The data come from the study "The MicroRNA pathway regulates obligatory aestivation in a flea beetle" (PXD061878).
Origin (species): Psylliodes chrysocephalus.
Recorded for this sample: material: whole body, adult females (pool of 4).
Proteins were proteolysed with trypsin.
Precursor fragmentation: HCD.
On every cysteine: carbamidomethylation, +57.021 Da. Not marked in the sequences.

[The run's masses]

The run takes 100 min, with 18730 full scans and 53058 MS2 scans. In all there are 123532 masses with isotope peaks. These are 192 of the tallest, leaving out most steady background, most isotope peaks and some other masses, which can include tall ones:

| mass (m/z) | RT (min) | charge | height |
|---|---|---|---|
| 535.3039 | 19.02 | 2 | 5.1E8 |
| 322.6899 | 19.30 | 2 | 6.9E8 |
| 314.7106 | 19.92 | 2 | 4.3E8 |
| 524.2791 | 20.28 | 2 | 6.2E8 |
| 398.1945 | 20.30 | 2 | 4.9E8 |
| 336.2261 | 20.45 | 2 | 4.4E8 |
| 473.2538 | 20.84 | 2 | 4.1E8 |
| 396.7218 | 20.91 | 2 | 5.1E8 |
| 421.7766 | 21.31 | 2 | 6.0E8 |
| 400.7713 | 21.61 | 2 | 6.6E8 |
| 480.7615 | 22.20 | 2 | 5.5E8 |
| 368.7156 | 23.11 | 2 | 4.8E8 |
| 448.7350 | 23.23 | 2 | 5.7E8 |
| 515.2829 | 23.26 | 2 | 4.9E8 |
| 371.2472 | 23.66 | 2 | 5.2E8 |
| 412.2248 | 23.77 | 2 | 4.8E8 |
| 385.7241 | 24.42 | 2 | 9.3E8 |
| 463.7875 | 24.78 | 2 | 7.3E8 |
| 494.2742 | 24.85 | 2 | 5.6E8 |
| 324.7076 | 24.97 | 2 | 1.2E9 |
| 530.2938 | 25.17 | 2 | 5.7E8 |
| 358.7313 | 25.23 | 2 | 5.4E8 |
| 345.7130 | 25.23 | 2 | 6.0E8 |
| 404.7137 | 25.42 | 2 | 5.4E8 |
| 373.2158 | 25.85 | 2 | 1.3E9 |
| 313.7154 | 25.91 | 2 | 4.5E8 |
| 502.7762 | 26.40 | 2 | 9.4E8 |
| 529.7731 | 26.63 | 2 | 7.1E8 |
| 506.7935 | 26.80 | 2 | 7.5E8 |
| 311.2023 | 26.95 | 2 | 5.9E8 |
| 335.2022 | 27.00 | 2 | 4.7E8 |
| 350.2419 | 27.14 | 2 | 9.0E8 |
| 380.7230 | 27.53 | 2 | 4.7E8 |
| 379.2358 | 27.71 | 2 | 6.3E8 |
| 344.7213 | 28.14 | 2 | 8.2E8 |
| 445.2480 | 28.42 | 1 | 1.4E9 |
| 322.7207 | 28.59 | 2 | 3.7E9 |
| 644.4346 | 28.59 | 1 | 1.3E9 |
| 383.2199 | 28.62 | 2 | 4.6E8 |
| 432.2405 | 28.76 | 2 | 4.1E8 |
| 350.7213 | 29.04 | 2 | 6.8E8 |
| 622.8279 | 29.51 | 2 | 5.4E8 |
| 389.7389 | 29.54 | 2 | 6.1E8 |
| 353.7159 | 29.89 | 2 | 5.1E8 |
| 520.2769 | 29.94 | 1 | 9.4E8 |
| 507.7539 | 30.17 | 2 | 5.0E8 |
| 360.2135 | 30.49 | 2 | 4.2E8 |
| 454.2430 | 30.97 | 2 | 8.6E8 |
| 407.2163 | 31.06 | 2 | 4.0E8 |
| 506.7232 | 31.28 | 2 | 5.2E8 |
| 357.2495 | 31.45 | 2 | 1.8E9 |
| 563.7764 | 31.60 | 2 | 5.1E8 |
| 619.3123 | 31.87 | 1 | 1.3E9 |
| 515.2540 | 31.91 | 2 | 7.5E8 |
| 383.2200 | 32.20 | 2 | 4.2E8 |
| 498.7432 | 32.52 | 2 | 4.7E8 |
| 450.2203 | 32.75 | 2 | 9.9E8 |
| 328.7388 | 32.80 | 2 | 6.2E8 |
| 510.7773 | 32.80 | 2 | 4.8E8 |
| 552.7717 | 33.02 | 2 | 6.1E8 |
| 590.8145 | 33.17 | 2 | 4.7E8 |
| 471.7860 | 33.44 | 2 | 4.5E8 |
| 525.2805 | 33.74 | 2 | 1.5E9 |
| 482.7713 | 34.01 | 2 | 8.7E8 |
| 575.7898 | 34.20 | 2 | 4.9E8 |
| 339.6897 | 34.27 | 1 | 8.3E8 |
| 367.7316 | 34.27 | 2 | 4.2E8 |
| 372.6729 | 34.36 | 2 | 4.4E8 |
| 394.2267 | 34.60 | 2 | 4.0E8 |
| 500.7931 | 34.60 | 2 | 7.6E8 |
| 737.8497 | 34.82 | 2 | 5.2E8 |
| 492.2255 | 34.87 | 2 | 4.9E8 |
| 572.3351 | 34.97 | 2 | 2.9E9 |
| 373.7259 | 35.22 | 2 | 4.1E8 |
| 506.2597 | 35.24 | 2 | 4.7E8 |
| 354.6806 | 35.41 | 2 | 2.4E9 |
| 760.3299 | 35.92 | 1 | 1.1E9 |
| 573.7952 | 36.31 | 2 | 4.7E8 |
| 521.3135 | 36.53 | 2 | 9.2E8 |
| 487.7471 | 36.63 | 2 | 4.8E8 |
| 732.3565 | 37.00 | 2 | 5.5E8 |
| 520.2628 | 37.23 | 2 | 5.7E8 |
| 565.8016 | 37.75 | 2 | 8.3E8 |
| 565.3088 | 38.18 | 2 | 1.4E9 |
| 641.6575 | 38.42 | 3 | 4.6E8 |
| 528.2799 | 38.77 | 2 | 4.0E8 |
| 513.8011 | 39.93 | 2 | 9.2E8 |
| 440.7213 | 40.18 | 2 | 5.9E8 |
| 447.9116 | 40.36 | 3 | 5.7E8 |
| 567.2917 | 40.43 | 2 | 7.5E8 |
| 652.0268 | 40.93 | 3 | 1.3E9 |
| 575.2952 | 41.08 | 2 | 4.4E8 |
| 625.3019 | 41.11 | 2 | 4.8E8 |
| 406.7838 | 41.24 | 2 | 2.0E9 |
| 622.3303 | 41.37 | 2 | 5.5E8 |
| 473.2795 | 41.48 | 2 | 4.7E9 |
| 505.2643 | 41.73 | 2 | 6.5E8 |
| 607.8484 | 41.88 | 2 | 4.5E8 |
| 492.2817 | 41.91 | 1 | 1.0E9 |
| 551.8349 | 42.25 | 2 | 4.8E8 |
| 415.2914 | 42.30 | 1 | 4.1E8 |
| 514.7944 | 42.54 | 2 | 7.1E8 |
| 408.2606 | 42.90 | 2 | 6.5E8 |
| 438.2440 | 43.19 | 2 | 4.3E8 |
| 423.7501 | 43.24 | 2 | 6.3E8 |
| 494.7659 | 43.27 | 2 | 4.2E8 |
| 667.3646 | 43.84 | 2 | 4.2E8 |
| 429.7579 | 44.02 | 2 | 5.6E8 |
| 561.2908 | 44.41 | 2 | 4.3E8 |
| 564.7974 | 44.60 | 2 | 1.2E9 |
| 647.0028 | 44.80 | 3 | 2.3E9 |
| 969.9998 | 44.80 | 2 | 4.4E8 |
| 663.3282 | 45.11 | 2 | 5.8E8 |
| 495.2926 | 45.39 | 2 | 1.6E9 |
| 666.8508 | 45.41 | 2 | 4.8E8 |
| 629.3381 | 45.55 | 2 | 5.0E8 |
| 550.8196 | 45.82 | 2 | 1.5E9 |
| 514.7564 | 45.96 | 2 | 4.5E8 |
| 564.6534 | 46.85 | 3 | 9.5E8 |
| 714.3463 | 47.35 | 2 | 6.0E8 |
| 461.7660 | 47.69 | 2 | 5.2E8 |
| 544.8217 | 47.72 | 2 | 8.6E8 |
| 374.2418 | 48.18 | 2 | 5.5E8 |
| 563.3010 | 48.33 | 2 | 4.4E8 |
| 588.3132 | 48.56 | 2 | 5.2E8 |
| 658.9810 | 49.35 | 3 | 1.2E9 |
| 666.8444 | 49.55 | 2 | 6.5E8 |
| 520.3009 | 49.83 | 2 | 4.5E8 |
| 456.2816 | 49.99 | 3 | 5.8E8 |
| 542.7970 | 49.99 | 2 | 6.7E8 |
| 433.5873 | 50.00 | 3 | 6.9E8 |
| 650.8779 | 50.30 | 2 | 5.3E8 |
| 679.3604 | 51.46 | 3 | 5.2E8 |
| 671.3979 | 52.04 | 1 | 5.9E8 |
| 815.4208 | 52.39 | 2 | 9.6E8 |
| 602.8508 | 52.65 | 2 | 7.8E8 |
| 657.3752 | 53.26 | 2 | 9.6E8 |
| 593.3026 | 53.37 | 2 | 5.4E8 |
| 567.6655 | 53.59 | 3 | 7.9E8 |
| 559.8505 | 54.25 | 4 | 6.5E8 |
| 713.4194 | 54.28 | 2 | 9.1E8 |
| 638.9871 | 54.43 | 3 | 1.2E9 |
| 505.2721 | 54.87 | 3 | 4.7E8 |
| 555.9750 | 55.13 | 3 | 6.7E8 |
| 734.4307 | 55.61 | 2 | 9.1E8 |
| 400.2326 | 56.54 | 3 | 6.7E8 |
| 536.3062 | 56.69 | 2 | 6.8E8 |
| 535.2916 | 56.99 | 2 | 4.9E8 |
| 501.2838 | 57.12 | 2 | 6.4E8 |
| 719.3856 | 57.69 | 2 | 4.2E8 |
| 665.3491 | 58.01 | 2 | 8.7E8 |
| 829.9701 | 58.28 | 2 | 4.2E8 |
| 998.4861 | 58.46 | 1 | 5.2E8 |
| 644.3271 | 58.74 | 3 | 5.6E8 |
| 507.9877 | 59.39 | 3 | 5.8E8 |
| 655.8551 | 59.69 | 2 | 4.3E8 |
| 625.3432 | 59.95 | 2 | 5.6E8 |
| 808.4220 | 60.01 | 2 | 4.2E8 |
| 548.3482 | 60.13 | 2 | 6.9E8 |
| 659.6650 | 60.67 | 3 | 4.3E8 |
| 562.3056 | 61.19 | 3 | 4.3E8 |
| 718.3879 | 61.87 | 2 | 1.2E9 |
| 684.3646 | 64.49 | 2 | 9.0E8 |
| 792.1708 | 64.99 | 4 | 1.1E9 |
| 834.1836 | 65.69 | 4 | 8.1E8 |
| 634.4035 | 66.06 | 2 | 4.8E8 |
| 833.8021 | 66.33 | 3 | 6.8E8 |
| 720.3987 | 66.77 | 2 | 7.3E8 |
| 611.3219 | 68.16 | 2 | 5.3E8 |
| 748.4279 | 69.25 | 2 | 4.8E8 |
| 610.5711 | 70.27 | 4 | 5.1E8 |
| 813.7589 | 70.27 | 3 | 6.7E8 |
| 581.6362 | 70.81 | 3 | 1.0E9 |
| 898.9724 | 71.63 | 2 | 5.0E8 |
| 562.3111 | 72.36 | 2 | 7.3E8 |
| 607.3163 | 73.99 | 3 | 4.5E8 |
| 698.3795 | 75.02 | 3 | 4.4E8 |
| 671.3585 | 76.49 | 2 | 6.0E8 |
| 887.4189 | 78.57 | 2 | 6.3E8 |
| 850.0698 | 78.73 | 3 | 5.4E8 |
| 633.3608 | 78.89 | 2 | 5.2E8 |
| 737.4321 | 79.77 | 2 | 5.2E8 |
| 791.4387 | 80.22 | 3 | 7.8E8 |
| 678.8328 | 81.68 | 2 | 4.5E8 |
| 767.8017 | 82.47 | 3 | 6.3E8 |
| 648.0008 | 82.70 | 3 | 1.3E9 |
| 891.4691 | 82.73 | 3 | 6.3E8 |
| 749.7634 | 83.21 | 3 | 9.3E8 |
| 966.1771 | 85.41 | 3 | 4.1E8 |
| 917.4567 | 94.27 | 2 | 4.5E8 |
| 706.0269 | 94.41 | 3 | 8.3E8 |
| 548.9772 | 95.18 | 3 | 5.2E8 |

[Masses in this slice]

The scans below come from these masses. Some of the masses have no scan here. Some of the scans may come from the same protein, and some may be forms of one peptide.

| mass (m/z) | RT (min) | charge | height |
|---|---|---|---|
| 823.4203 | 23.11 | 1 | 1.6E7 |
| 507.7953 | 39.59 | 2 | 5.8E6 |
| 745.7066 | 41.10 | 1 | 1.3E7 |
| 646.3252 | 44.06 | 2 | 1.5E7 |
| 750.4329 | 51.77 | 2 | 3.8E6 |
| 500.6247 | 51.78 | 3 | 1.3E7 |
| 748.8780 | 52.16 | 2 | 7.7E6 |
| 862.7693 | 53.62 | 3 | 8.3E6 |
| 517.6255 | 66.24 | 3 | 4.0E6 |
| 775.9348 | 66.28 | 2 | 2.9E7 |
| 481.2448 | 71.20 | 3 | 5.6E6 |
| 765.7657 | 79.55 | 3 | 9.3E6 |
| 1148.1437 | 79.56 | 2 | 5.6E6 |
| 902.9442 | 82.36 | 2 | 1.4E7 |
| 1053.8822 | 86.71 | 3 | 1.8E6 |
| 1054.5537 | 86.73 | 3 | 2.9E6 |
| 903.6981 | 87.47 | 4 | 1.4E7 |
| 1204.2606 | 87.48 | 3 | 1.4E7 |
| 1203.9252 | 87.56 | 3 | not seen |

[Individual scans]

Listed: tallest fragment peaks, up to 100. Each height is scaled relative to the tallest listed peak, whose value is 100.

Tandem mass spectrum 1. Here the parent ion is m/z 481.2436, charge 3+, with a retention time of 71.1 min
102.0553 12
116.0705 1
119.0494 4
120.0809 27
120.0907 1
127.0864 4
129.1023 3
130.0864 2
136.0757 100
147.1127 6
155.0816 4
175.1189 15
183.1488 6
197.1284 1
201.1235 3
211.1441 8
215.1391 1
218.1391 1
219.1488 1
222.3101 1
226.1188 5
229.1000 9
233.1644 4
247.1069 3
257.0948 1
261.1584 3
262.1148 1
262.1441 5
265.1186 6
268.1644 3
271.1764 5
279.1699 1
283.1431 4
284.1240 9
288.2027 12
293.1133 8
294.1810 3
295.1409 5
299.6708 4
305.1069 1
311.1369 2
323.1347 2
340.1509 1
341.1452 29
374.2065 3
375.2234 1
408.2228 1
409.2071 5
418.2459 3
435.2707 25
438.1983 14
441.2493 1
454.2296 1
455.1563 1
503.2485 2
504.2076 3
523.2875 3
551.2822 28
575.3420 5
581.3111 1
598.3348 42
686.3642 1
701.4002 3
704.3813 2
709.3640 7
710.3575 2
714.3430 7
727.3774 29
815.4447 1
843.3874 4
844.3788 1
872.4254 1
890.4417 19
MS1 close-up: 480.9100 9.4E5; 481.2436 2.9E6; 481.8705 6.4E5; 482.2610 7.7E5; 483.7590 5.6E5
Ion assignments:
102.0553: imm. E
120.0809: imm. F
127.0864: a2
136.0757: imm. Y
155.0816: b2
175.1189: y1
183.1488: int. PL-CO
211.1441: int. PL
218.1391: y3²⁺
226.1188: b3
233.1644: int. FI-CO
261.1584: int. FI
265.1186: int. YE-CO
271.1764: y2-NH3
283.1431: int. YF-CO
284.1240: int. PAD
288.2027: y2
293.1133: int. YE
299.6708: y4²⁺
311.1369: int. YF
323.1347: b4-H2O
341.1452: b4
374.2065: int. PLY
418.2459: y3-NH3
435.2707: y3
438.1983: b5
503.2485: int. PLYE
523.2875: a6
551.2822: b6
581.3111: y4-NH3
598.3348: y4
709.3640: y5-H2O
710.3575: y5-NH3
714.3430: b7
727.3774: y5
843.3874: b8
872.4254: y6-H2O
890.4417: y6
Interpretation: GPADPLYEYFIR at M+1 - 99%

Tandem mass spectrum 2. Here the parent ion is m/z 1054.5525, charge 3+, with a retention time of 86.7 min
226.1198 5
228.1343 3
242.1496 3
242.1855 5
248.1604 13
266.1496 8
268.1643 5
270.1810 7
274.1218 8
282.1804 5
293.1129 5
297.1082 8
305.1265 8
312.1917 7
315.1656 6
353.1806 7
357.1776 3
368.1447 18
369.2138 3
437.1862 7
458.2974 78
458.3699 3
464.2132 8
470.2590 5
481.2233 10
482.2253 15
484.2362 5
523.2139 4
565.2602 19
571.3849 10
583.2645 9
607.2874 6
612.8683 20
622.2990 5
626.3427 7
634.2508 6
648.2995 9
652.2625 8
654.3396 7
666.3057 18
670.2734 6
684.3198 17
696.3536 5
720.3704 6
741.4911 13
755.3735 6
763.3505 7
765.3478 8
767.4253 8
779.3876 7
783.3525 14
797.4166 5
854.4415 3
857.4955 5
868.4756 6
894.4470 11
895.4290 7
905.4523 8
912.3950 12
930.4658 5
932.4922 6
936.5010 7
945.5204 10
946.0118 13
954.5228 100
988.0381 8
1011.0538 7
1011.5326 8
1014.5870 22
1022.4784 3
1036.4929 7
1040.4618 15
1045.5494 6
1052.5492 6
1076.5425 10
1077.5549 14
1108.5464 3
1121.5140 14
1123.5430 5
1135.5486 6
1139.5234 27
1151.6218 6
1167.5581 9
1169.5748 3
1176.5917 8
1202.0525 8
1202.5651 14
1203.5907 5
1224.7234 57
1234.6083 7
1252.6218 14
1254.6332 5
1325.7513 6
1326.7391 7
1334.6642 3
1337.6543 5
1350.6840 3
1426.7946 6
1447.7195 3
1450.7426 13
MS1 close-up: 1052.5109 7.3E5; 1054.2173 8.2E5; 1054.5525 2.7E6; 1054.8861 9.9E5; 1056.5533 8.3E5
Ion assignments:
228.1343: int. QV
248.1604: y2
266.1496: int. PPA
268.1643: int. PLG
293.1129: b2
312.1917: int. TPL
353.1806: int. PPAS
357.1776: int. EQV
369.2138: int. TPLG
458.2974: y4
470.2590: int. LEQV
482.2253: int. PPASE
523.2139: b4-H2O
571.3849: y5
612.8683: y12²⁺
652.2625: b5-H2O
670.2734: b5
741.4911: y7
765.3478: b6-H2O
783.3525: b6
912.3950: b7
945.5204: y19-H2O²⁺
946.0118: y19-NH3²⁺
954.5228: y19²⁺
1011.0538: y20²⁺
1014.5870: y10
1040.4618: b8
1121.5140: b9-H2O
1139.5234: b9
1224.7234: y12
1234.6083: b10-H2O
1252.6218: b10
1325.7513: y13
1426.7946: y14
Interpretation: EYFTELEQVLPPASETTPLGTDGLLPLTK at M+2 - 99%

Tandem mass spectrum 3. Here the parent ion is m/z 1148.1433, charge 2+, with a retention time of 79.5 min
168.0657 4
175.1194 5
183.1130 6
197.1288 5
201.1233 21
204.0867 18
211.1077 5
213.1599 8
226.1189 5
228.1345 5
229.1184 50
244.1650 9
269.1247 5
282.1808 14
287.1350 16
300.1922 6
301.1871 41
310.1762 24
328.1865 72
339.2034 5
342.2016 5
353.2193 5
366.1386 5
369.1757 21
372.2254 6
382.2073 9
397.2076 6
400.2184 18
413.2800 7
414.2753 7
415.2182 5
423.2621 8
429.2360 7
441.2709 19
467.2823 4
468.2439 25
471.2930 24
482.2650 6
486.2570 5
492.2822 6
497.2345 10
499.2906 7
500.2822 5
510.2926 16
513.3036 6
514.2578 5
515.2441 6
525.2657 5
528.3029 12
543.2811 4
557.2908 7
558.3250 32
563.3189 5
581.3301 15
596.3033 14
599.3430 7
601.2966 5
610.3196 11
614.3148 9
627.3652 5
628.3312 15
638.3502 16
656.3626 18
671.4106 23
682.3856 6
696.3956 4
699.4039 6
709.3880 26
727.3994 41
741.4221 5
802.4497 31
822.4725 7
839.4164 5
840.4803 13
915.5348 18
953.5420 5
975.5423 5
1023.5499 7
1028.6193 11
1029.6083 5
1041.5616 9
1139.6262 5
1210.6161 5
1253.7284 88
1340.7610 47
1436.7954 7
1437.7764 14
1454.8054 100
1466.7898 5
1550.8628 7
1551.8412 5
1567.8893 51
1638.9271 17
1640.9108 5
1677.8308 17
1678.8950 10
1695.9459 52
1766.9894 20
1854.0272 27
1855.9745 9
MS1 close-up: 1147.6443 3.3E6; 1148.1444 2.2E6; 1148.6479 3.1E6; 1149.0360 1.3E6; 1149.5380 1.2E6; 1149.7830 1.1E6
Ion assignments:
201.1233: a2
211.1077: b2-H2O
213.1599: int. VL
226.1189: int. PQ
228.1345: int. IN
229.1184: b2
244.1650: y2
287.1350: int. SAGA
300.1922: a3
301.1871: y3
310.1762: b3-H2O
328.1865: b3
339.2034: int. PQL
414.2753: y4
423.2621: b4-H2O
441.2709: b4
471.2930: y5
510.2926: b5-H2O
528.3029: b5
558.3250: y6
581.3301: b6-H2O
599.3430: b6
627.3652: y12²⁺
638.3502: b7-H2O
656.3626: b7
671.4106: y7
699.4039: a8
709.3880: b8-H2O
727.3994: b8
802.4497: y8
822.4725: b9-H2O
840.4803: b9
915.5348: y9
975.5423: y20-NH3²⁺
1023.5499: b11-H2O
1028.6193: y10
1041.5616: b11
1253.7284: y12
1340.7610: y13
1436.7954: y14-H2O
1437.7764: y14-NH3
1454.8054: y14
1550.8628: y15-NH3
1567.8893: y15
1638.9271: y16
1695.9459: y17
1766.9894: y18
1854.0272: y19
Interpretation: EVVLSAGAINSPQLLMLSGIGPK at M+1 - 99%

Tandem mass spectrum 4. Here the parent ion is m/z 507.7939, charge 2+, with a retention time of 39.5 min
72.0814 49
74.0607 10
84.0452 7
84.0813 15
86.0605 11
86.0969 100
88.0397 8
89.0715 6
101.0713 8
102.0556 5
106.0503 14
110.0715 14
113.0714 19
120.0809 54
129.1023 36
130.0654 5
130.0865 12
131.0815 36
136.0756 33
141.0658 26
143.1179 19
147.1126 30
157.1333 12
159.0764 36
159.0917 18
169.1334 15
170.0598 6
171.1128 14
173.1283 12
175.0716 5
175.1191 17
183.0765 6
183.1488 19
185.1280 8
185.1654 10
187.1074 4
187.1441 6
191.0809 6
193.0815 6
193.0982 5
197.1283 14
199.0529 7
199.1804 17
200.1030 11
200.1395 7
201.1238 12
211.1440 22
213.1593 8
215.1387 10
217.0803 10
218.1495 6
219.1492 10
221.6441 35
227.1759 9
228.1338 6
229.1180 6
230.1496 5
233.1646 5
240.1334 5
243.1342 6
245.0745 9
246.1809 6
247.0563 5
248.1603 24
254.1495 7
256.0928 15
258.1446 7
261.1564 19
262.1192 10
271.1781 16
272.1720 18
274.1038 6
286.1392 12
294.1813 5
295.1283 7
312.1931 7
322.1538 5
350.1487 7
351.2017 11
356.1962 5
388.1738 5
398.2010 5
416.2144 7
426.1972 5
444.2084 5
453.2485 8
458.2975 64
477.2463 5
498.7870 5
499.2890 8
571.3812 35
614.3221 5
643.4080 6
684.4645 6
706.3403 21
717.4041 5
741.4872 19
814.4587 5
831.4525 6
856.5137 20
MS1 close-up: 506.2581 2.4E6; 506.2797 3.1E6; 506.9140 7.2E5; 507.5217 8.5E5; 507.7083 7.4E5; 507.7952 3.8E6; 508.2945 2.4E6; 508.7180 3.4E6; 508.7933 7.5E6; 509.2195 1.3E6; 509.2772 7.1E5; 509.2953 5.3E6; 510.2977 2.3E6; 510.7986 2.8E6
Ion assignments:
74.0607: imm. T
84.0813: imm. K-NH3
86.0969: imm. L/I
88.0397: imm. D
129.1023: y1-H2O
130.0865: y1-NH3
131.0815: a2
141.0658: b2-H2O
147.1126: y1
159.0764: b2
230.1496: y2-H2O
248.1603: y2
256.0928: b3-H2O
274.1038: b3
286.1392: int. DGL
294.1813: int. PLT-H2O
312.1931: int. PLT
416.2144: a5
426.1972: b5-H2O
444.2084: b5
458.2975: y4
498.7870: precursor-H2O²⁺
571.3812: y5
684.4645: y6
741.4872: y7
856.5137: y8
Interpretation: GTDGLLPLTK - 99%

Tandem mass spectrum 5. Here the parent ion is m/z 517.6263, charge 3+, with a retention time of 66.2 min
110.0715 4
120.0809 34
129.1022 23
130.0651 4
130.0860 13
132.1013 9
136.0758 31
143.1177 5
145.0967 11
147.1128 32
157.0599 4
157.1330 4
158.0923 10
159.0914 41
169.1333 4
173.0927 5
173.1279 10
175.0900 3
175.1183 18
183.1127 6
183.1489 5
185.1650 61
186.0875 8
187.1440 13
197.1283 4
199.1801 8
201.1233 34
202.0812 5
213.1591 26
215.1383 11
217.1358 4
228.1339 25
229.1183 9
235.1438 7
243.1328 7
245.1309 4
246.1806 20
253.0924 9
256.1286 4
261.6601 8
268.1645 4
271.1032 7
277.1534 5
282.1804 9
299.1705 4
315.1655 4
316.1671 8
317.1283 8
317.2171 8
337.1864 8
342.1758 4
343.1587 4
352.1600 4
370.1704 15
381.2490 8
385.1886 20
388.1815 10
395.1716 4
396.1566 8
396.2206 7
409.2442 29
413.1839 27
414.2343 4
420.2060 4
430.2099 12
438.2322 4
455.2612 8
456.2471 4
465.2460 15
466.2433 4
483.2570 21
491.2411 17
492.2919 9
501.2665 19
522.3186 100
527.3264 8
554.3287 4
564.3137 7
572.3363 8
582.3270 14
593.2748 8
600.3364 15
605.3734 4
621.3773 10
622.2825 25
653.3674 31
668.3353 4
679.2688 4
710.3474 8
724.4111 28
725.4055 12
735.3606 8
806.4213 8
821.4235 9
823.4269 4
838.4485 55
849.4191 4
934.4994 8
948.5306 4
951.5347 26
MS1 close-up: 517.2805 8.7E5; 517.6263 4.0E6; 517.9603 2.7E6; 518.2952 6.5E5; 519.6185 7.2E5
Ion assignments:
129.1022: y1-H2O
130.0860: y1-NH3
136.0758: imm. Y
147.1128: y1
158.0923: int. NA-CO
185.1650: a2
186.0875: int. NA
202.0812: int. GGS
213.1591: b2
217.1358: int. ML-CO
228.1339: int. LN
245.1309: int. ML
246.1806: y2
277.1534: int. LY
299.1705: int. LNA
315.1655: int. LGGS
316.1671: int. AML
317.1283: int. NAM
396.2206: b5-H2O
409.2442: y3
414.2343: b5
430.2099: int. LNAM
483.2570: b6-H2O
501.2665: b6
572.3363: a7
582.3270: b7-H2O
600.3364: b7
653.3674: y5
724.4111: y6
821.4235: y7-NH3
838.4485: y7
934.4994: y8-NH3
951.5347: y8
Interpretation: VLGGSSVLNAMLYVK - 99%

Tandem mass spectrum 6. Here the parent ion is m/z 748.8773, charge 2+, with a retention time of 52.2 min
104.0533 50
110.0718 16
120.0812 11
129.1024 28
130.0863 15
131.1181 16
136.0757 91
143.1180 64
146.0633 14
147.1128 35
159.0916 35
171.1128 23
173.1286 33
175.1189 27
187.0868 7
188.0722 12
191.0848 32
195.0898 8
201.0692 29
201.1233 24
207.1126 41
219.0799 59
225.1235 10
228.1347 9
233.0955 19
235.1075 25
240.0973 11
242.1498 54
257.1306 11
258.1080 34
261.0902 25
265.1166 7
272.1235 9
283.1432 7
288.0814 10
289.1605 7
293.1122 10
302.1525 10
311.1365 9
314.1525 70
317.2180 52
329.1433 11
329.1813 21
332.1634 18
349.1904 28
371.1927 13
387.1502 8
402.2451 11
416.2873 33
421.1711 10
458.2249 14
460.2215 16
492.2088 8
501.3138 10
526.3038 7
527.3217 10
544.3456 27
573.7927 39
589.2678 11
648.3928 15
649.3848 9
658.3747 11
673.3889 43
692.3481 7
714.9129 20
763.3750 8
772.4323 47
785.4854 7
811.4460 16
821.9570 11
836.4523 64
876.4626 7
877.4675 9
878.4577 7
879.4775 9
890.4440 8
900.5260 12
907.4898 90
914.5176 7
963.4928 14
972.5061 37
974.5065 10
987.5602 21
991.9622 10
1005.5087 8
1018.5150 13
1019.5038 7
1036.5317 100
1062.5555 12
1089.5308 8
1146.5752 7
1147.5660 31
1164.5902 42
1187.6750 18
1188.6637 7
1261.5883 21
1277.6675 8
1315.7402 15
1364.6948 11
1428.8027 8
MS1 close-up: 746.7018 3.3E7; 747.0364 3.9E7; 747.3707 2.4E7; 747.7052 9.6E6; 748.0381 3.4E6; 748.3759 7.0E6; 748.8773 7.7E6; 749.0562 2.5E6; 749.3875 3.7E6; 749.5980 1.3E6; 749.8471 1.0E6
Ion assignments:
104.0533: imm. M
129.1024: y1-H2O
130.0863: y1-NH3
136.0757: imm. Y
143.1180: int. GI-CO
147.1128: y1
171.1128: int. GI
173.1286: int. SL-CO
191.0848: a2
201.0692: b2-H2O
201.1233: int. SL
207.1126: int. AY-CO
219.0799: b2
228.1347: int. QV
235.1075: int. AY
240.0973: int. QE-H2O
242.1498: int. LQ
258.1080: int. QE
265.1166: int. YE-CO
293.1122: int. YE
311.1365: int. QEA-H2O
314.1525: b3-H2O
317.2180: y3
329.1433: int. QEA
329.1813: int. SLQ
332.1634: b3
371.1927: int. LQE
416.2873: y4
421.1711: int. YEQ
458.2249: int. SLQE
460.2215: b4
492.2088: int. QEAY
527.3217: y5-NH3
544.3456: y5
573.7927: y10-H2O²⁺
589.2678: b5
673.3889: y6
836.4523: y7
907.4898: y8
1018.5150: y9-H2O
1019.5038: y9-NH3
1036.5317: y9
1146.5752: y10-H2O
1147.5660: y10-NH3
1164.5902: y10
1277.6675: y11
1364.6948: y12
Interpretation: MSLQEAYEQVGIK at M+1 - 99%

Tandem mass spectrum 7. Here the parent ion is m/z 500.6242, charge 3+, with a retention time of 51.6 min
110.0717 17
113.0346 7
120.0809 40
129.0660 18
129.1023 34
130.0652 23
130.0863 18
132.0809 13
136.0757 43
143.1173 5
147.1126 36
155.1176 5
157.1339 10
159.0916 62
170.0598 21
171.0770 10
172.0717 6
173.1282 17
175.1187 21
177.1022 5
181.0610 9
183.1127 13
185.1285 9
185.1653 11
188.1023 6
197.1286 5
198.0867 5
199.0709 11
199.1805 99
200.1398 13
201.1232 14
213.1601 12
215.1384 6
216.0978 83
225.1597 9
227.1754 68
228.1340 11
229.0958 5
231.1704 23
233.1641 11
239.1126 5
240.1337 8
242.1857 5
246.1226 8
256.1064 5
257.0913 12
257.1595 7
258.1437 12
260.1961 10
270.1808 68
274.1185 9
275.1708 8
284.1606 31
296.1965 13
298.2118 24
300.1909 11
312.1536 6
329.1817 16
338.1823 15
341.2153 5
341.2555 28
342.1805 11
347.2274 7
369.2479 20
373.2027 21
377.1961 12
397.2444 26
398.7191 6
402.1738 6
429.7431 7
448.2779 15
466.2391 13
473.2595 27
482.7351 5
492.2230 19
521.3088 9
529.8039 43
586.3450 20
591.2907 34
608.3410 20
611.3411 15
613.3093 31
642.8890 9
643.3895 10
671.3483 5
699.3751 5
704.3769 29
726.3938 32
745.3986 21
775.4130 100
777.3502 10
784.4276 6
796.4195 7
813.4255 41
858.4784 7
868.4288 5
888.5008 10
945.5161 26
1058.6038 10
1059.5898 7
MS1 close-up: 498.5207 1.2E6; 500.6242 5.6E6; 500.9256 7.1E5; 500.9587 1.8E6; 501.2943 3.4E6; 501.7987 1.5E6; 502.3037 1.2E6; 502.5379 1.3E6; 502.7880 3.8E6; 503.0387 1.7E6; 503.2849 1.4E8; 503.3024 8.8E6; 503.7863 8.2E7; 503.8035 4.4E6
Ion assignments:
110.0717: imm. H
120.0809: imm. F
129.1023: y1-H2O
130.0863: y1-NH3
147.1126: y1
188.1023: a2
198.0867: b2-H2O
199.0709: b2-NH3
216.0978: b2
257.1595: y2-H2O
258.1437: y2-NH3
275.1708: y2
312.1536: b3-NH3
329.1817: b3
341.2153: int. NLL
373.2027: y6²⁺
429.7431: y7²⁺
473.2595: y8²⁺
521.3088: y4
529.8039: y9²⁺
586.3450: y10²⁺
608.3410: y5
642.8890: y11²⁺
643.3895: y11²⁺+i
745.3986: y6
858.4784: y7
945.5161: y8
1058.6038: y9
Interpretation: TNLLISLHSFVQK - 99%
Probably co-isolated: WSLFQYR [z=2] - y1 175.1187, b2 274.1185, y2 338.1823, y3 466.2391, y4 613.3093, y5 726.3938, y6 813.4255

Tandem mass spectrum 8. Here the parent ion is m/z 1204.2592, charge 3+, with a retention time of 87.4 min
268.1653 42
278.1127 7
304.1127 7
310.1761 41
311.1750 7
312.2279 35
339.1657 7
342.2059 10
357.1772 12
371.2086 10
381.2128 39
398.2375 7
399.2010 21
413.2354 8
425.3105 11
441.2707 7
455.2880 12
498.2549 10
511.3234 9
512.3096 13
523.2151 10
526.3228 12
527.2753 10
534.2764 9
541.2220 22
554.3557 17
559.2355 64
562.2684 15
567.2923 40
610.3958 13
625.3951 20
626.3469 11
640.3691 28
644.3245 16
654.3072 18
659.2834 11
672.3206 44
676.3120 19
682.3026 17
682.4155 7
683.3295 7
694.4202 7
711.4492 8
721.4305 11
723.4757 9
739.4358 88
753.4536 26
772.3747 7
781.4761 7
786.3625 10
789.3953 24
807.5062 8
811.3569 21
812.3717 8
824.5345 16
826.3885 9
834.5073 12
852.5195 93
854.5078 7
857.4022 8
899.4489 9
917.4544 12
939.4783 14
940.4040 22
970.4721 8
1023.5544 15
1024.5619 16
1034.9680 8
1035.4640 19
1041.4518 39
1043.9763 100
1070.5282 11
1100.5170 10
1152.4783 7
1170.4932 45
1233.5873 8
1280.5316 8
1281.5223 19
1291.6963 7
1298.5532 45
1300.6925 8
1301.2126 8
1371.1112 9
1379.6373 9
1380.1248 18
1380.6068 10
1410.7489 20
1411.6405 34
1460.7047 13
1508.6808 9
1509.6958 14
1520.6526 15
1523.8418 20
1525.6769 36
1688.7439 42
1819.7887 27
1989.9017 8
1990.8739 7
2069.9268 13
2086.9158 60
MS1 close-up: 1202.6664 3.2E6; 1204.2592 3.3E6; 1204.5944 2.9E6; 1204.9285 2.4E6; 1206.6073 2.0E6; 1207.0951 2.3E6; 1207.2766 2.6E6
Ion assignments:
268.1653: int. GLP
278.1127: int. YN
304.1127: int. TSD
310.1761: y2
312.2279: b3
357.1772: int. PSAT
381.2128: y3
425.3105: b4
455.2880: int. LVLE
554.3557: b5
559.2355: int. PSATSD
562.2684: int. PGLMY
567.2923: y4
625.3951: b6
676.3120: int. PGLMYN
682.4155: b7
721.4305: b8-H2O
739.4358: b8
811.3569: y6
834.5073: b9-H2O
852.5195: b9
940.4040: y7
1034.9680: y17-H2O²⁺
1035.4640: y17-NH3²⁺
1041.4518: y8
1043.9763: y17²⁺
1100.5170: y18²⁺
1152.4783: y9-H2O
1170.4932: y9
1280.5316: y10-H2O
1281.5223: y10-NH3
1298.5532: y10
1371.1112: y24-NH3²⁺
1379.6373: y24²⁺
1410.7489: b15
1411.6405: y11
1523.8418: b16
1525.6769: y12
1688.7439: y13
1819.7887: y14
1989.9017: y16
2069.9268: y17-NH3
Interpretation: VLVLEAGGLPSATSDIPGLMYNLQETEEDWAYK at M+1 - 99%

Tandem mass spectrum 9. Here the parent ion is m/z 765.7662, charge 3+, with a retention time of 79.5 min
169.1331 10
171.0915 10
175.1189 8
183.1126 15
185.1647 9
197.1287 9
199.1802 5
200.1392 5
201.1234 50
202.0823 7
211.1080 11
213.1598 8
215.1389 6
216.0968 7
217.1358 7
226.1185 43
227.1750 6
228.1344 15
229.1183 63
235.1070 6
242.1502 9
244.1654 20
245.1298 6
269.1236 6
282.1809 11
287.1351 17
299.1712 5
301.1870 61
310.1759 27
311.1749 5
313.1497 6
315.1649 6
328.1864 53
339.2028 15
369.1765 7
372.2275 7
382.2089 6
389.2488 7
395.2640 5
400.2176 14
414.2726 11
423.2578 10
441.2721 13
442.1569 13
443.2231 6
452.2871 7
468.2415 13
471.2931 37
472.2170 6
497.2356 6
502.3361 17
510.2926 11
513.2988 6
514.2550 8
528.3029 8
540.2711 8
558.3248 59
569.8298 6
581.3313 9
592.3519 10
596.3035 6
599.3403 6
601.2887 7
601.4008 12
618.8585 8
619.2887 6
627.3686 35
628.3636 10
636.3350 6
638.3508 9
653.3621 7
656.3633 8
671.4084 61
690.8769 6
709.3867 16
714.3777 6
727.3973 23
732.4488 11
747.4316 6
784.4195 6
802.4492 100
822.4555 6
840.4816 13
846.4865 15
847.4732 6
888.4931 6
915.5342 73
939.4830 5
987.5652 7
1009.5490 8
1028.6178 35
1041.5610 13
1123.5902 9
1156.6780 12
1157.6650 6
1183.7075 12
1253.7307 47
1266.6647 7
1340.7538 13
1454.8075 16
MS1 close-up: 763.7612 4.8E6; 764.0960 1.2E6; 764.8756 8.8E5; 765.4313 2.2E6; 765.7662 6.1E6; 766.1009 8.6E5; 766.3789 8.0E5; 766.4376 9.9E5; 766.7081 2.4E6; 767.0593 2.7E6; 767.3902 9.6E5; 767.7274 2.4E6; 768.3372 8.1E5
Ion assignments:
185.1647: int. VL-CO
199.1802: int. LL-CO
200.1392: int. IN-CO
201.1234: a2
202.0823: int. NS
211.1080: b2-H2O
213.1598: int. VL
216.0968: int. SAG
217.1358: int. LM-CO
226.1185: int. PQ
227.1750: int. LL
228.1344: int. IN
229.1183: b2
242.1502: int. QL
244.1654: y2
245.1298: int. LM
287.1351: int. SAGA
299.1712: int. AIN
301.1870: y3
310.1759: b3-H2O
313.1497: int. SPQ
315.1649: int. INS
328.1864: b3
339.2028: int. PQL
414.2726: y4
423.2578: b4-H2O
441.2721: b4
452.2871: int. PQLL
471.2931: y5
510.2926: b5-H2O
528.3029: b5
558.3248: y6
581.3313: b6-H2O
599.3403: b6
618.8585: y12-NH3²⁺
627.3686: y12²⁺
628.3636: a7
638.3508: b7-H2O
656.3633: b7
671.4084: y7
709.3867: b8-H2O
727.3973: b8
802.4492: y8
840.4816: b9
915.5342: y9
1028.6178: y10
1041.5610: b11
1156.6780: y11
1253.7307: y12
1266.6647: b13
1340.7538: y13
1454.8075: y14
Interpretation: EVVLSAGAINSPQLLMLSGIGPK at M+1 - 99%

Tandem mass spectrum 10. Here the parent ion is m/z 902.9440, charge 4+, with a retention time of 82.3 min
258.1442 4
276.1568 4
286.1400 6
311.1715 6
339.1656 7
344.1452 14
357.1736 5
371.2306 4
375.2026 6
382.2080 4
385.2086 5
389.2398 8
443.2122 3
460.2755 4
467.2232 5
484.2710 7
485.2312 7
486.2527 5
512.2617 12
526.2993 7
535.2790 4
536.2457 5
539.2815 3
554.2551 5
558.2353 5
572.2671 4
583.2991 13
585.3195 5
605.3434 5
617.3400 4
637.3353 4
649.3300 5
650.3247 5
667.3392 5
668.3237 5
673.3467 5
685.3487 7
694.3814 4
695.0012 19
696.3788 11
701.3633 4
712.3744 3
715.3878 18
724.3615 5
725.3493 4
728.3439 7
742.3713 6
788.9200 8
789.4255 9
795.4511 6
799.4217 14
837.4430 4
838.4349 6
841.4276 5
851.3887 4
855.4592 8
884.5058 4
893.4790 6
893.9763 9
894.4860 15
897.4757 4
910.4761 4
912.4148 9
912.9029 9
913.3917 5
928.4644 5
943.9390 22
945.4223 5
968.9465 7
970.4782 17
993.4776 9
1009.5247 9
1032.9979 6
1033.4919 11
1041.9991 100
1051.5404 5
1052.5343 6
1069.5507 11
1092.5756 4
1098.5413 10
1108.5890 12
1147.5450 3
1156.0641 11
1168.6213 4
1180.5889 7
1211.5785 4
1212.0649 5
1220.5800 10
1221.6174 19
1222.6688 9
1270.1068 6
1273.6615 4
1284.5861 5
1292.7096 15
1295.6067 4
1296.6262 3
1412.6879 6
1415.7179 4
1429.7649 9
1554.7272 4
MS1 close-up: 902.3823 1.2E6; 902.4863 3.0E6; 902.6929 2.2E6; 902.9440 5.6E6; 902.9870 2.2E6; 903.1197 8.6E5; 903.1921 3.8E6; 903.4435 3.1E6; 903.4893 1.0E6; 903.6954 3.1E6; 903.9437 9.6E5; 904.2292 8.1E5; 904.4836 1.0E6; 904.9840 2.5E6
Ion assignments:
258.1442: int. SLG
286.1400: int. GID
339.1656: b3-H2O
344.1452: int. VED
357.1736: b3
371.2306: y3-H2O
382.2080: int. PVGQ
385.2086: int. GIDV
389.2398: y3
443.2122: int. DVVE
467.2232: b4-H2O
485.2312: b4
526.2993: y4
554.2551: b5-H2O
572.2671: b5
667.3392: b6-H2O
668.3237: b6-NH3
685.3487: b6
695.0012: y17³⁺
712.3744: y5
724.3615: b7-H2O
725.3493: b7-NH3
742.3713: b7
799.4217: y6
837.4430: b8-H2O
838.4349: b8-NH3
851.3887: y13²⁺
855.4592: b8
894.4860: y7-H2O
943.9390: y15²⁺
970.4782: b9
993.4776: y16²⁺
1032.9979: y17-H2O²⁺
1033.4919: y17-NH3²⁺
1041.9991: y17²⁺
1051.5404: b10-H2O
1052.5343: b10-NH3
1069.5507: b10
1098.5413: y18²⁺
1147.5450: y19-NH3²⁺
1156.0641: y19²⁺
1168.6213: b11
1180.5889: y9
1211.5785: y20-H2O²⁺
1212.0649: y20-NH3²⁺
1220.5800: y20²⁺
1270.1068: y21²⁺
1295.6067: y10
1412.6879: b13
1554.7272: y12
Interpretation: ENLQSLGIDVVEDLPVGQFMQDHMISWHEIK at M+1 - 99%

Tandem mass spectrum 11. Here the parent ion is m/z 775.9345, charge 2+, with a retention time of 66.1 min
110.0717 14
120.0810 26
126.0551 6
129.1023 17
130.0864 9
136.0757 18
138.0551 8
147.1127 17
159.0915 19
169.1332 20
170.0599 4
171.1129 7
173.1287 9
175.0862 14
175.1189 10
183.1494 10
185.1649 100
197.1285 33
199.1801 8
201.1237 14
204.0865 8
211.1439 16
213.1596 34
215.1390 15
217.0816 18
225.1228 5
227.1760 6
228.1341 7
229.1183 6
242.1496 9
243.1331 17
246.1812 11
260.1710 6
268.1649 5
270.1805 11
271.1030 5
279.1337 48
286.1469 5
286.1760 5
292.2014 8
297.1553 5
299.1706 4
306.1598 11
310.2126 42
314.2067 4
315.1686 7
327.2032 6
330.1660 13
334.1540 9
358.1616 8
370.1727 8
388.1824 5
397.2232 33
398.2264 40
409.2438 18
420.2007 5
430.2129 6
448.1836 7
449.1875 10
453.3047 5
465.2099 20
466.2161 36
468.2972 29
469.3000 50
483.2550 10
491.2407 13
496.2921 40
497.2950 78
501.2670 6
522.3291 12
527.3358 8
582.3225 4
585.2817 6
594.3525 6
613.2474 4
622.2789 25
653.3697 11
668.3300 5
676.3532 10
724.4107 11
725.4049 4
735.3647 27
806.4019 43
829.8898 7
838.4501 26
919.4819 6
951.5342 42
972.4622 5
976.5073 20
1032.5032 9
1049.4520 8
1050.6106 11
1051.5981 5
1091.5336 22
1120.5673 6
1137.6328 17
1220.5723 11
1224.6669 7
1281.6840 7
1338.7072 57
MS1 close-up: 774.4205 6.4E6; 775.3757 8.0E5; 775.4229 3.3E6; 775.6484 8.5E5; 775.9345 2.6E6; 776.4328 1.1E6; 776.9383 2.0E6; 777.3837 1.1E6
Same neutral mass as scan 5, in a different charge state and at about the same time. The peaks in common include that scan's b6, y1, y2, y3, y5, y6, y7 and y8.
Ion assignments:
129.1023: y1-H2O
130.0864: y1-NH3
136.0757: imm. Y
147.1127: y1
185.1649: a2
213.1596: b2
228.1341: int. LGG
246.1812: y2
270.1805: b3
299.1706: int. LNA
315.1686: int. LGGS
327.2032: b4
409.2438: y3
430.2129: int. LNAM
483.2550: b6-H2O
501.2670: b6
522.3291: y4
582.3225: b7-H2O
653.3697: y5
724.4107: y6
838.4501: y7
951.5342: y8
1050.6106: y9
1137.6328: y10
1224.6669: y11
1281.6840: y12
1338.7072: y13
Interpretation: VLGGSSVLNAMLYVK - 99%

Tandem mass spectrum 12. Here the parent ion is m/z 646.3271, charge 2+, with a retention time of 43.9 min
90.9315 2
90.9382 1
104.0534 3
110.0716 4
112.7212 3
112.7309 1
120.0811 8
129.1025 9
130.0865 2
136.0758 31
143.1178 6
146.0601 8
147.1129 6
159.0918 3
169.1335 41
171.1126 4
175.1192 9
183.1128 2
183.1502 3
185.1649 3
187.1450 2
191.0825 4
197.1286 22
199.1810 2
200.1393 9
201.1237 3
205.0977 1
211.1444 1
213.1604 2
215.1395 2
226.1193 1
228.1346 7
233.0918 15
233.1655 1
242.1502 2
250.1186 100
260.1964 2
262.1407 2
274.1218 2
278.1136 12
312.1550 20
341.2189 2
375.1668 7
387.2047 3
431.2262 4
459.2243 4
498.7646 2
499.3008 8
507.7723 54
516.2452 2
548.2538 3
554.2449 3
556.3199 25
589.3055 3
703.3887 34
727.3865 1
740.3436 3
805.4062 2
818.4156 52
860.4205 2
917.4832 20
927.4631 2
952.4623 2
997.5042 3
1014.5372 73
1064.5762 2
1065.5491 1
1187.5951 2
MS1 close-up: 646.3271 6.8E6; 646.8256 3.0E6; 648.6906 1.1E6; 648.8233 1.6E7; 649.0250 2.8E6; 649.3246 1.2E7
Ion assignments:
120.0811: imm. F
136.0758: imm. Y
169.1335: int. PV-CO
175.1192: y1
197.1286: int. PV
200.1393: int. NI-CO
205.0977: int. FG
228.1346: int. NI
250.1186: a2
278.1136: b2
312.1550: int. PVD
375.1668: b3
459.2243: int. PVDF
498.7646: y9-H2O²⁺
499.3008: y4
507.7723: y9²⁺
516.2452: int. PVDFG
556.3199: y5
589.3055: y10²⁺
703.3887: y6
818.4156: y7
917.4832: y8
997.5042: y9-NH3
1014.5372: y9
Interpretation: NYPVDFGPNIR - 99%

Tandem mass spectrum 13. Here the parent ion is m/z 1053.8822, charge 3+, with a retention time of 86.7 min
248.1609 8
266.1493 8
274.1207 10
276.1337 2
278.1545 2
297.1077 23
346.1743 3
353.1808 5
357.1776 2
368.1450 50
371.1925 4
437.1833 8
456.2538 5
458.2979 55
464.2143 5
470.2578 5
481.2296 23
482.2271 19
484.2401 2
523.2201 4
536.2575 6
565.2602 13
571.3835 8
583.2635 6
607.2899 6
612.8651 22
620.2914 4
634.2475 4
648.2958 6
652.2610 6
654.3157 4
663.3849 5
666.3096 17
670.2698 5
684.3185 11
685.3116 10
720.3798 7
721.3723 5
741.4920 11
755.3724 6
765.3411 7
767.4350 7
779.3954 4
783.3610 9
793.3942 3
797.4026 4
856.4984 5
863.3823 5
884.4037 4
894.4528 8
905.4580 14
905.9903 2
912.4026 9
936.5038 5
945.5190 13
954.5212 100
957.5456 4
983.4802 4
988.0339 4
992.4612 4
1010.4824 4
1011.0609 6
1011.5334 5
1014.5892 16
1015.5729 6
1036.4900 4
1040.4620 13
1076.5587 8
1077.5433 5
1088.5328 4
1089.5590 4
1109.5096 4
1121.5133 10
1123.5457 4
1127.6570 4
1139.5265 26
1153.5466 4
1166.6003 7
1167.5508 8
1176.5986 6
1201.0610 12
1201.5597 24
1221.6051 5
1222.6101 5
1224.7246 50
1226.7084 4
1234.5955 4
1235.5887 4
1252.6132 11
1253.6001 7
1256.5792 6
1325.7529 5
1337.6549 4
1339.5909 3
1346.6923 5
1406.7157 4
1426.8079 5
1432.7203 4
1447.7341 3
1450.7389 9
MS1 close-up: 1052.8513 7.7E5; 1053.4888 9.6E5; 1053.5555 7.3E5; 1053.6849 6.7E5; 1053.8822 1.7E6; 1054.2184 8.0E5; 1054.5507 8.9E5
Against scan 4, this peptide measures about 2145.05 Da heavier. The peaks in common include that scan's y2, y4, y5, y7 and y8.
Ion assignments:
248.1609: y2
266.1493: int. PPA
353.1808: int. PPAS
357.1776: int. EQV
371.1925: int. LEQ
458.2979: y4
470.2578: int. LEQV
482.2271: int. PPASE
484.2401: int. PLGTD
523.2201: b4-H2O
571.3835: y5
612.8651: y12²⁺
652.2610: b5-H2O
663.3849: y13²⁺
670.2698: b5
741.4920: y7
765.3411: b6-H2O
783.3610: b6
856.4984: y8
884.4037: a7
905.9903: y18²⁺
912.4026: b7
945.5190: y19-H2O²⁺
954.5212: y19²⁺
957.5456: y9
1011.0609: y20²⁺
1014.5892: y10
1040.4620: b8
1121.5133: b9-H2O
1127.6570: y11
1139.5265: b9
1224.7246: y12
1234.5955: b10-H2O
1235.5887: b10-NH3
1252.6132: b10
1325.7529: y13
1426.8079: y14
Interpretation: EYFTELEQVLPPASETTPLGTDGLLPLTK - 99%

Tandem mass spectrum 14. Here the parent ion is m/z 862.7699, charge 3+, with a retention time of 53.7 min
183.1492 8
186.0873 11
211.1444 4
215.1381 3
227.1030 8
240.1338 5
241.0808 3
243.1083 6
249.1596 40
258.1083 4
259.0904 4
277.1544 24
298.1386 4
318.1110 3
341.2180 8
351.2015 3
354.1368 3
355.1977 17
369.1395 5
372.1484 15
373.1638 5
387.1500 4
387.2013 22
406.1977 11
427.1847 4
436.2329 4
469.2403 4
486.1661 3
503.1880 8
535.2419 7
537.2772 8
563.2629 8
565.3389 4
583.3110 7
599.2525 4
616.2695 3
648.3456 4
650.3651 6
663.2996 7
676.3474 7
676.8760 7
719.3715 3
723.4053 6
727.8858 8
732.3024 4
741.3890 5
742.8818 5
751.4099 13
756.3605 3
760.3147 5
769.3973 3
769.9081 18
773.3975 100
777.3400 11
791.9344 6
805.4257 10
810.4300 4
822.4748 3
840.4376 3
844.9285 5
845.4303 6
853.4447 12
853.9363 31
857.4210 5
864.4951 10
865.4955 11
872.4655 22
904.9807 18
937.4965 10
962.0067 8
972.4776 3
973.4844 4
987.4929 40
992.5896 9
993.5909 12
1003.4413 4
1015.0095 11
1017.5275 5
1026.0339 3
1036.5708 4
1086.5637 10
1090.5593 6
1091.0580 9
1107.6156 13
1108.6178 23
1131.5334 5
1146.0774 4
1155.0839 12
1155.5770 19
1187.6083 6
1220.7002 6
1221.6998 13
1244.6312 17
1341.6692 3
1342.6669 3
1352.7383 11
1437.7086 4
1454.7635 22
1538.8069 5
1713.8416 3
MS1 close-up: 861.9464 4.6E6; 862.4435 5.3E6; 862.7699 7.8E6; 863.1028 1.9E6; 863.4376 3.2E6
Ion assignments:
183.1492: int. PI-CO
211.1444: int. PI
227.1030: int. PE
241.0808: int. EE-H2O
243.1083: int. QN
249.1596: a2
258.1083: int. EQ
259.0904: int. EE
277.1544: b2
355.1977: int. PEK
369.1395: int. EEQ-H2O
387.1500: int. EEQ
387.2013: y6²⁺
406.1977: b3
469.2403: int. NPEK
535.2419: b4
563.2629: y4
565.3389: int. PEKPI
583.3110: int. PIGTVD
663.2996: b5
676.3474: y5
719.3715: y13-NH3²⁺
727.8858: y13²⁺
760.3147: b6-NH3
773.3975: y6
777.3400: b6
791.9344: y14²⁺
857.4210: b15²⁺
872.4655: y7
904.9807: y16²⁺
962.0067: y17²⁺
987.4929: y8
1003.4413: b8
1017.5275: y18-NH3²⁺
1026.0339: y18²⁺
1086.5637: y9
1090.5593: y19²⁺
1091.0580: y19²⁺+i
1131.5334: b9
1146.0774: y20-H2O²⁺
1155.0839: y20²⁺
1155.5770: y20²⁺+i
1187.6083: y10
1244.6312: y11
1341.6692: b11
1342.6669: b11+i
1454.7635: y13
1713.8416: b15
Interpretation: YLEEQNPEKPIGTVDVPLCIDR at M+1 - 99%

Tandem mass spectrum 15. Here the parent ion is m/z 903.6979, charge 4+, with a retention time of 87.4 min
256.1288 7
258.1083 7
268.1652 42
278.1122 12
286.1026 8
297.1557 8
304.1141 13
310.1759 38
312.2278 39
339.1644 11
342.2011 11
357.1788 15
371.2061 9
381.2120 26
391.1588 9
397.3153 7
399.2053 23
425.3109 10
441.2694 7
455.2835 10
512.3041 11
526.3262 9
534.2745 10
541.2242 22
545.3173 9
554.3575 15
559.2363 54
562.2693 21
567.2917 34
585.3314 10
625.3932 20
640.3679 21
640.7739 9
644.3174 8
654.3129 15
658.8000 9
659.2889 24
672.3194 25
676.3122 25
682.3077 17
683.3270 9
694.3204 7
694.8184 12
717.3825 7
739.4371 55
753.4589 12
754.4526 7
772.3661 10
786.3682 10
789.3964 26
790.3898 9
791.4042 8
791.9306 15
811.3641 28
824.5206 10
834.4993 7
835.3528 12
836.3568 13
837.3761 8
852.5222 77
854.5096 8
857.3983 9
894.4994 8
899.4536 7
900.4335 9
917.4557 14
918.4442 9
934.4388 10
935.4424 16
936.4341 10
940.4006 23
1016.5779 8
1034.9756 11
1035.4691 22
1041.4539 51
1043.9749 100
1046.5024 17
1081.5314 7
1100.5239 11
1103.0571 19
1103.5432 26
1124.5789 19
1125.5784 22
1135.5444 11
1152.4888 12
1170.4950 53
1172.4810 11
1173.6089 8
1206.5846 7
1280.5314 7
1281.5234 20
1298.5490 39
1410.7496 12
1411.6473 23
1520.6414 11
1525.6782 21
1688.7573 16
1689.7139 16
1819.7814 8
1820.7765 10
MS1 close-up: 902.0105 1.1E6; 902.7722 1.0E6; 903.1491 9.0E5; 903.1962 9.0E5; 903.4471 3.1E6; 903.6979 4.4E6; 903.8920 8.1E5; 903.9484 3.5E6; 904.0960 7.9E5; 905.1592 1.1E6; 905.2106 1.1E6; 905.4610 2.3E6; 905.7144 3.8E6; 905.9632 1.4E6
Ion assignments:
256.1288: int. PSA
258.1083: int. QE
268.1652: int. GLP
278.1122: int. YN
286.1026: int. TSD-H2O
304.1141: int. TSD
310.1759: y2
312.2278: b3
342.2011: int. VLE
357.1788: int. PSAT
381.2120: y3
397.3153: a4
399.2053: int. PGLM
425.3109: b4
455.2835: int. LVLE
554.3575: b5
559.2363: int. PSATSD
562.2693: int. PGLMY
567.2917: y4
625.3932: b6
640.7739: y10-H2O²⁺
676.3122: int. PGLMYN
682.3077: y5
739.4371: b8
811.3641: y6
824.5206: a9
834.4993: b9-H2O
836.3568: y13-NH3²⁺
852.5222: b9
940.4006: y7
1034.9756: y17-H2O²⁺
1035.4691: y17-NH3²⁺
1041.4539: y8
1043.9749: y17²⁺
1100.5239: y18²⁺
1152.4888: y9-H2O
1170.4950: y9
1280.5314: y10-H2O
1281.5234: y10-NH3
1298.5490: y10
1410.7496: b15
1411.6473: y11
1525.6782: y12
1688.7573: y13
1819.7814: y14
1820.7765: y14+i
Interpretation: VLVLEAGGLPSATSDIPGLMYNLQETEEDWAYK at M+2 - 99%

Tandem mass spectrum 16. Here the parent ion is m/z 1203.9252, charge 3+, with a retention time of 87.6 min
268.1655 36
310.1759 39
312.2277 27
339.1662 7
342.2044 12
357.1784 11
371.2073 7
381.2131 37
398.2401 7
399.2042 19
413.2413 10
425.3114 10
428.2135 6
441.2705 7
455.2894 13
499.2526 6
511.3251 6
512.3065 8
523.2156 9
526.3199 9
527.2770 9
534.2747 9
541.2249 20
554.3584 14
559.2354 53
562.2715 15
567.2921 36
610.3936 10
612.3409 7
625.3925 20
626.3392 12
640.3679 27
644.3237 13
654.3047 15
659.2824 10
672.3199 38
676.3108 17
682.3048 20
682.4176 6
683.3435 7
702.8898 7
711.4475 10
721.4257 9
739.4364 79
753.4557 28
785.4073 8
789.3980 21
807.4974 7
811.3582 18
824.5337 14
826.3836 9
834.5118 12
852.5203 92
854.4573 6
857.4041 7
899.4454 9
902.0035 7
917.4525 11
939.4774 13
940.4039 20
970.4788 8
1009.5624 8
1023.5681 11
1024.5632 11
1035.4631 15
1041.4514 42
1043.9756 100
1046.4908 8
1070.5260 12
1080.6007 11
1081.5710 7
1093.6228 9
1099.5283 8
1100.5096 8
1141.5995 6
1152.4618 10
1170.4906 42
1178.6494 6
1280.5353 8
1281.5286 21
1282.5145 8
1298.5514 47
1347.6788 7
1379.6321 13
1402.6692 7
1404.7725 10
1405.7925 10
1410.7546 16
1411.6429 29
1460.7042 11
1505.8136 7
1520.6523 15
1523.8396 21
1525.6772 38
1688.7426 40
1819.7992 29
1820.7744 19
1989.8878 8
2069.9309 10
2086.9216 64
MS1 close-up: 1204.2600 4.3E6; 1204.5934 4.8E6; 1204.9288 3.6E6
Ion assignments:
268.1655: int. GLP
310.1759: y2
312.2277: b3
342.2044: int. VLE
357.1784: int. PSAT
381.2131: y3
399.2042: int. PGLM
413.2413: int. VLEA
425.3114: b4
455.2894: int. LVLE
554.3584: b5
559.2354: int. PSATSD
562.2715: int. PGLMY
567.2921: y4
625.3925: b6
676.3108: int. PGLMYN
682.4176: b7
721.4257: b8-H2O
739.4364: b8
811.3582: y6
834.5118: b9-H2O
852.5203: b9
940.4039: y7
1035.4631: y17-NH3²⁺
1041.4514: y8
1043.9756: y17²⁺
1100.5096: y18²⁺
1170.4906: y9
1280.5353: y10-H2O
1281.5286: y10-NH3
1298.5514: y10
1379.6321: y24²⁺
1410.7546: b15
1411.6429: y11
1505.8136: b16-H2O
1523.8396: b16
1525.6772: y12
1688.7426: y13
1819.7992: y14
1989.8878: y16
2069.9309: y17-NH3
2086.9216: y17
Interpretation: VLVLEAGGLPSATSDIPGLMYNLQETEEDWAYK - 99%

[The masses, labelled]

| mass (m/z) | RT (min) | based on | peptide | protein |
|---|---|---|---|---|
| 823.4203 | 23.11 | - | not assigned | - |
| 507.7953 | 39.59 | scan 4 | GTDGLLPLTK | Glucose-methanol-choline oxidoreductase N-terminal domain-containing protein (A0A9P0CX51) |
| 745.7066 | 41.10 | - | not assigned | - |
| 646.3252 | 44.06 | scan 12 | NYPVDFGPNIR | Glucose-methanol-choline oxidoreductase N-terminal domain-containing protein (A0A9P0CX51) |
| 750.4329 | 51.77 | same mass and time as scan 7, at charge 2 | TNLLISLHSFVQK | Glucose-methanol-choline oxidoreductase N-terminal domain-containing protein (A0A9P0CX51) |
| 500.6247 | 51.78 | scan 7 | TNLLISLHSFVQK | Glucose-methanol-choline oxidoreductase N-terminal domain-containing protein (A0A9P0CX51) |
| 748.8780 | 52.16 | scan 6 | MSLQEAYEQVGIK at M+1 | Glucose-methanol-choline oxidoreductase N-terminal domain-containing protein (A0A9P0CX51) |
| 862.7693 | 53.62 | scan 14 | YLEEQNPEKPIGTVDVPLCIDR at M+1 | Glucose-methanol-choline oxidoreductase N-terminal domain-containing protein (A0A9P0CX51) |
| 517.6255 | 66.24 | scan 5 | VLGGSSVLNAMLYVK | Glucose-methanol-choline oxidoreductase N-terminal domain-containing protein (A0A9P0CX51) |
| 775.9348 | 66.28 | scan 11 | VLGGSSVLNAMLYVK | Glucose-methanol-choline oxidoreductase N-terminal domain-containing protein (A0A9P0CX51) |
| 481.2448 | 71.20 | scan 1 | GPADPLYEYFIR at M+1 | Glucose-methanol-choline oxidoreductase N-terminal domain-containing protein (A0A9P0CX51) |
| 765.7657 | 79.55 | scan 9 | EVVLSAGAINSPQLLMLSGIGPK at M+1 | Glucose-methanol-choline oxidoreductase N-terminal domain-containing protein (A0A9P0CX51) |
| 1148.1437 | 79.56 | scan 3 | EVVLSAGAINSPQLLMLSGIGPK at M+1 | Glucose-methanol-choline oxidoreductase N-terminal domain-containing protein (A0A9P0CX51) |
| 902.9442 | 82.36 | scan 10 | ENLQSLGIDVVEDLPVGQFMQDHMISWHEIK at M+1 | Glucose-methanol-choline oxidoreductase N-terminal domain-containing protein (A0A9P0CX51) |
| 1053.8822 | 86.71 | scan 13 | EYFTELEQVLPPASETTPLGTDGLLPLTK | Glucose-methanol-choline oxidoreductase N-terminal domain-containing protein (A0A9P0CX51) |
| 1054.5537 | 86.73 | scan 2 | EYFTELEQVLPPASETTPLGTDGLLPLTK at M+2 | Glucose-methanol-choline oxidoreductase N-terminal domain-containing protein (A0A9P0CX51) |
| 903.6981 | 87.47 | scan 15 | VLVLEAGGLPSATSDIPGLMYNLQETEEDWAYK at M+2 | Glucose-methanol-choline oxidoreductase N-terminal domain-containing protein (A0A9P0CX51) |
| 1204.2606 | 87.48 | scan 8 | VLVLEAGGLPSATSDIPGLMYNLQETEEDWAYK at M+1 | Glucose-methanol-choline oxidoreductase N-terminal domain-containing protein (A0A9P0CX51) |
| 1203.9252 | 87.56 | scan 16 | VLVLEAGGLPSATSDIPGLMYNLQETEEDWAYK | Glucose-methanol-choline oxidoreductase N-terminal domain-containing protein (A0A9P0CX51) |

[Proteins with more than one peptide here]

- Scans 1, 2, 3, 4, 5, 6, 7, 8, 9, 10, 11, 12, 13, 14, 15 and 16: 11 peptides of Glucose-methanol-choline oxidoreductase N-terminal domain-containing protein (PSYICH_LOCUS8905, A0A9P0CX51). These scans cover residues 41-51, 82-114, 137-151, 175-203, 212-246, 264-276, 303-356 and 367-378 of its 612 residues.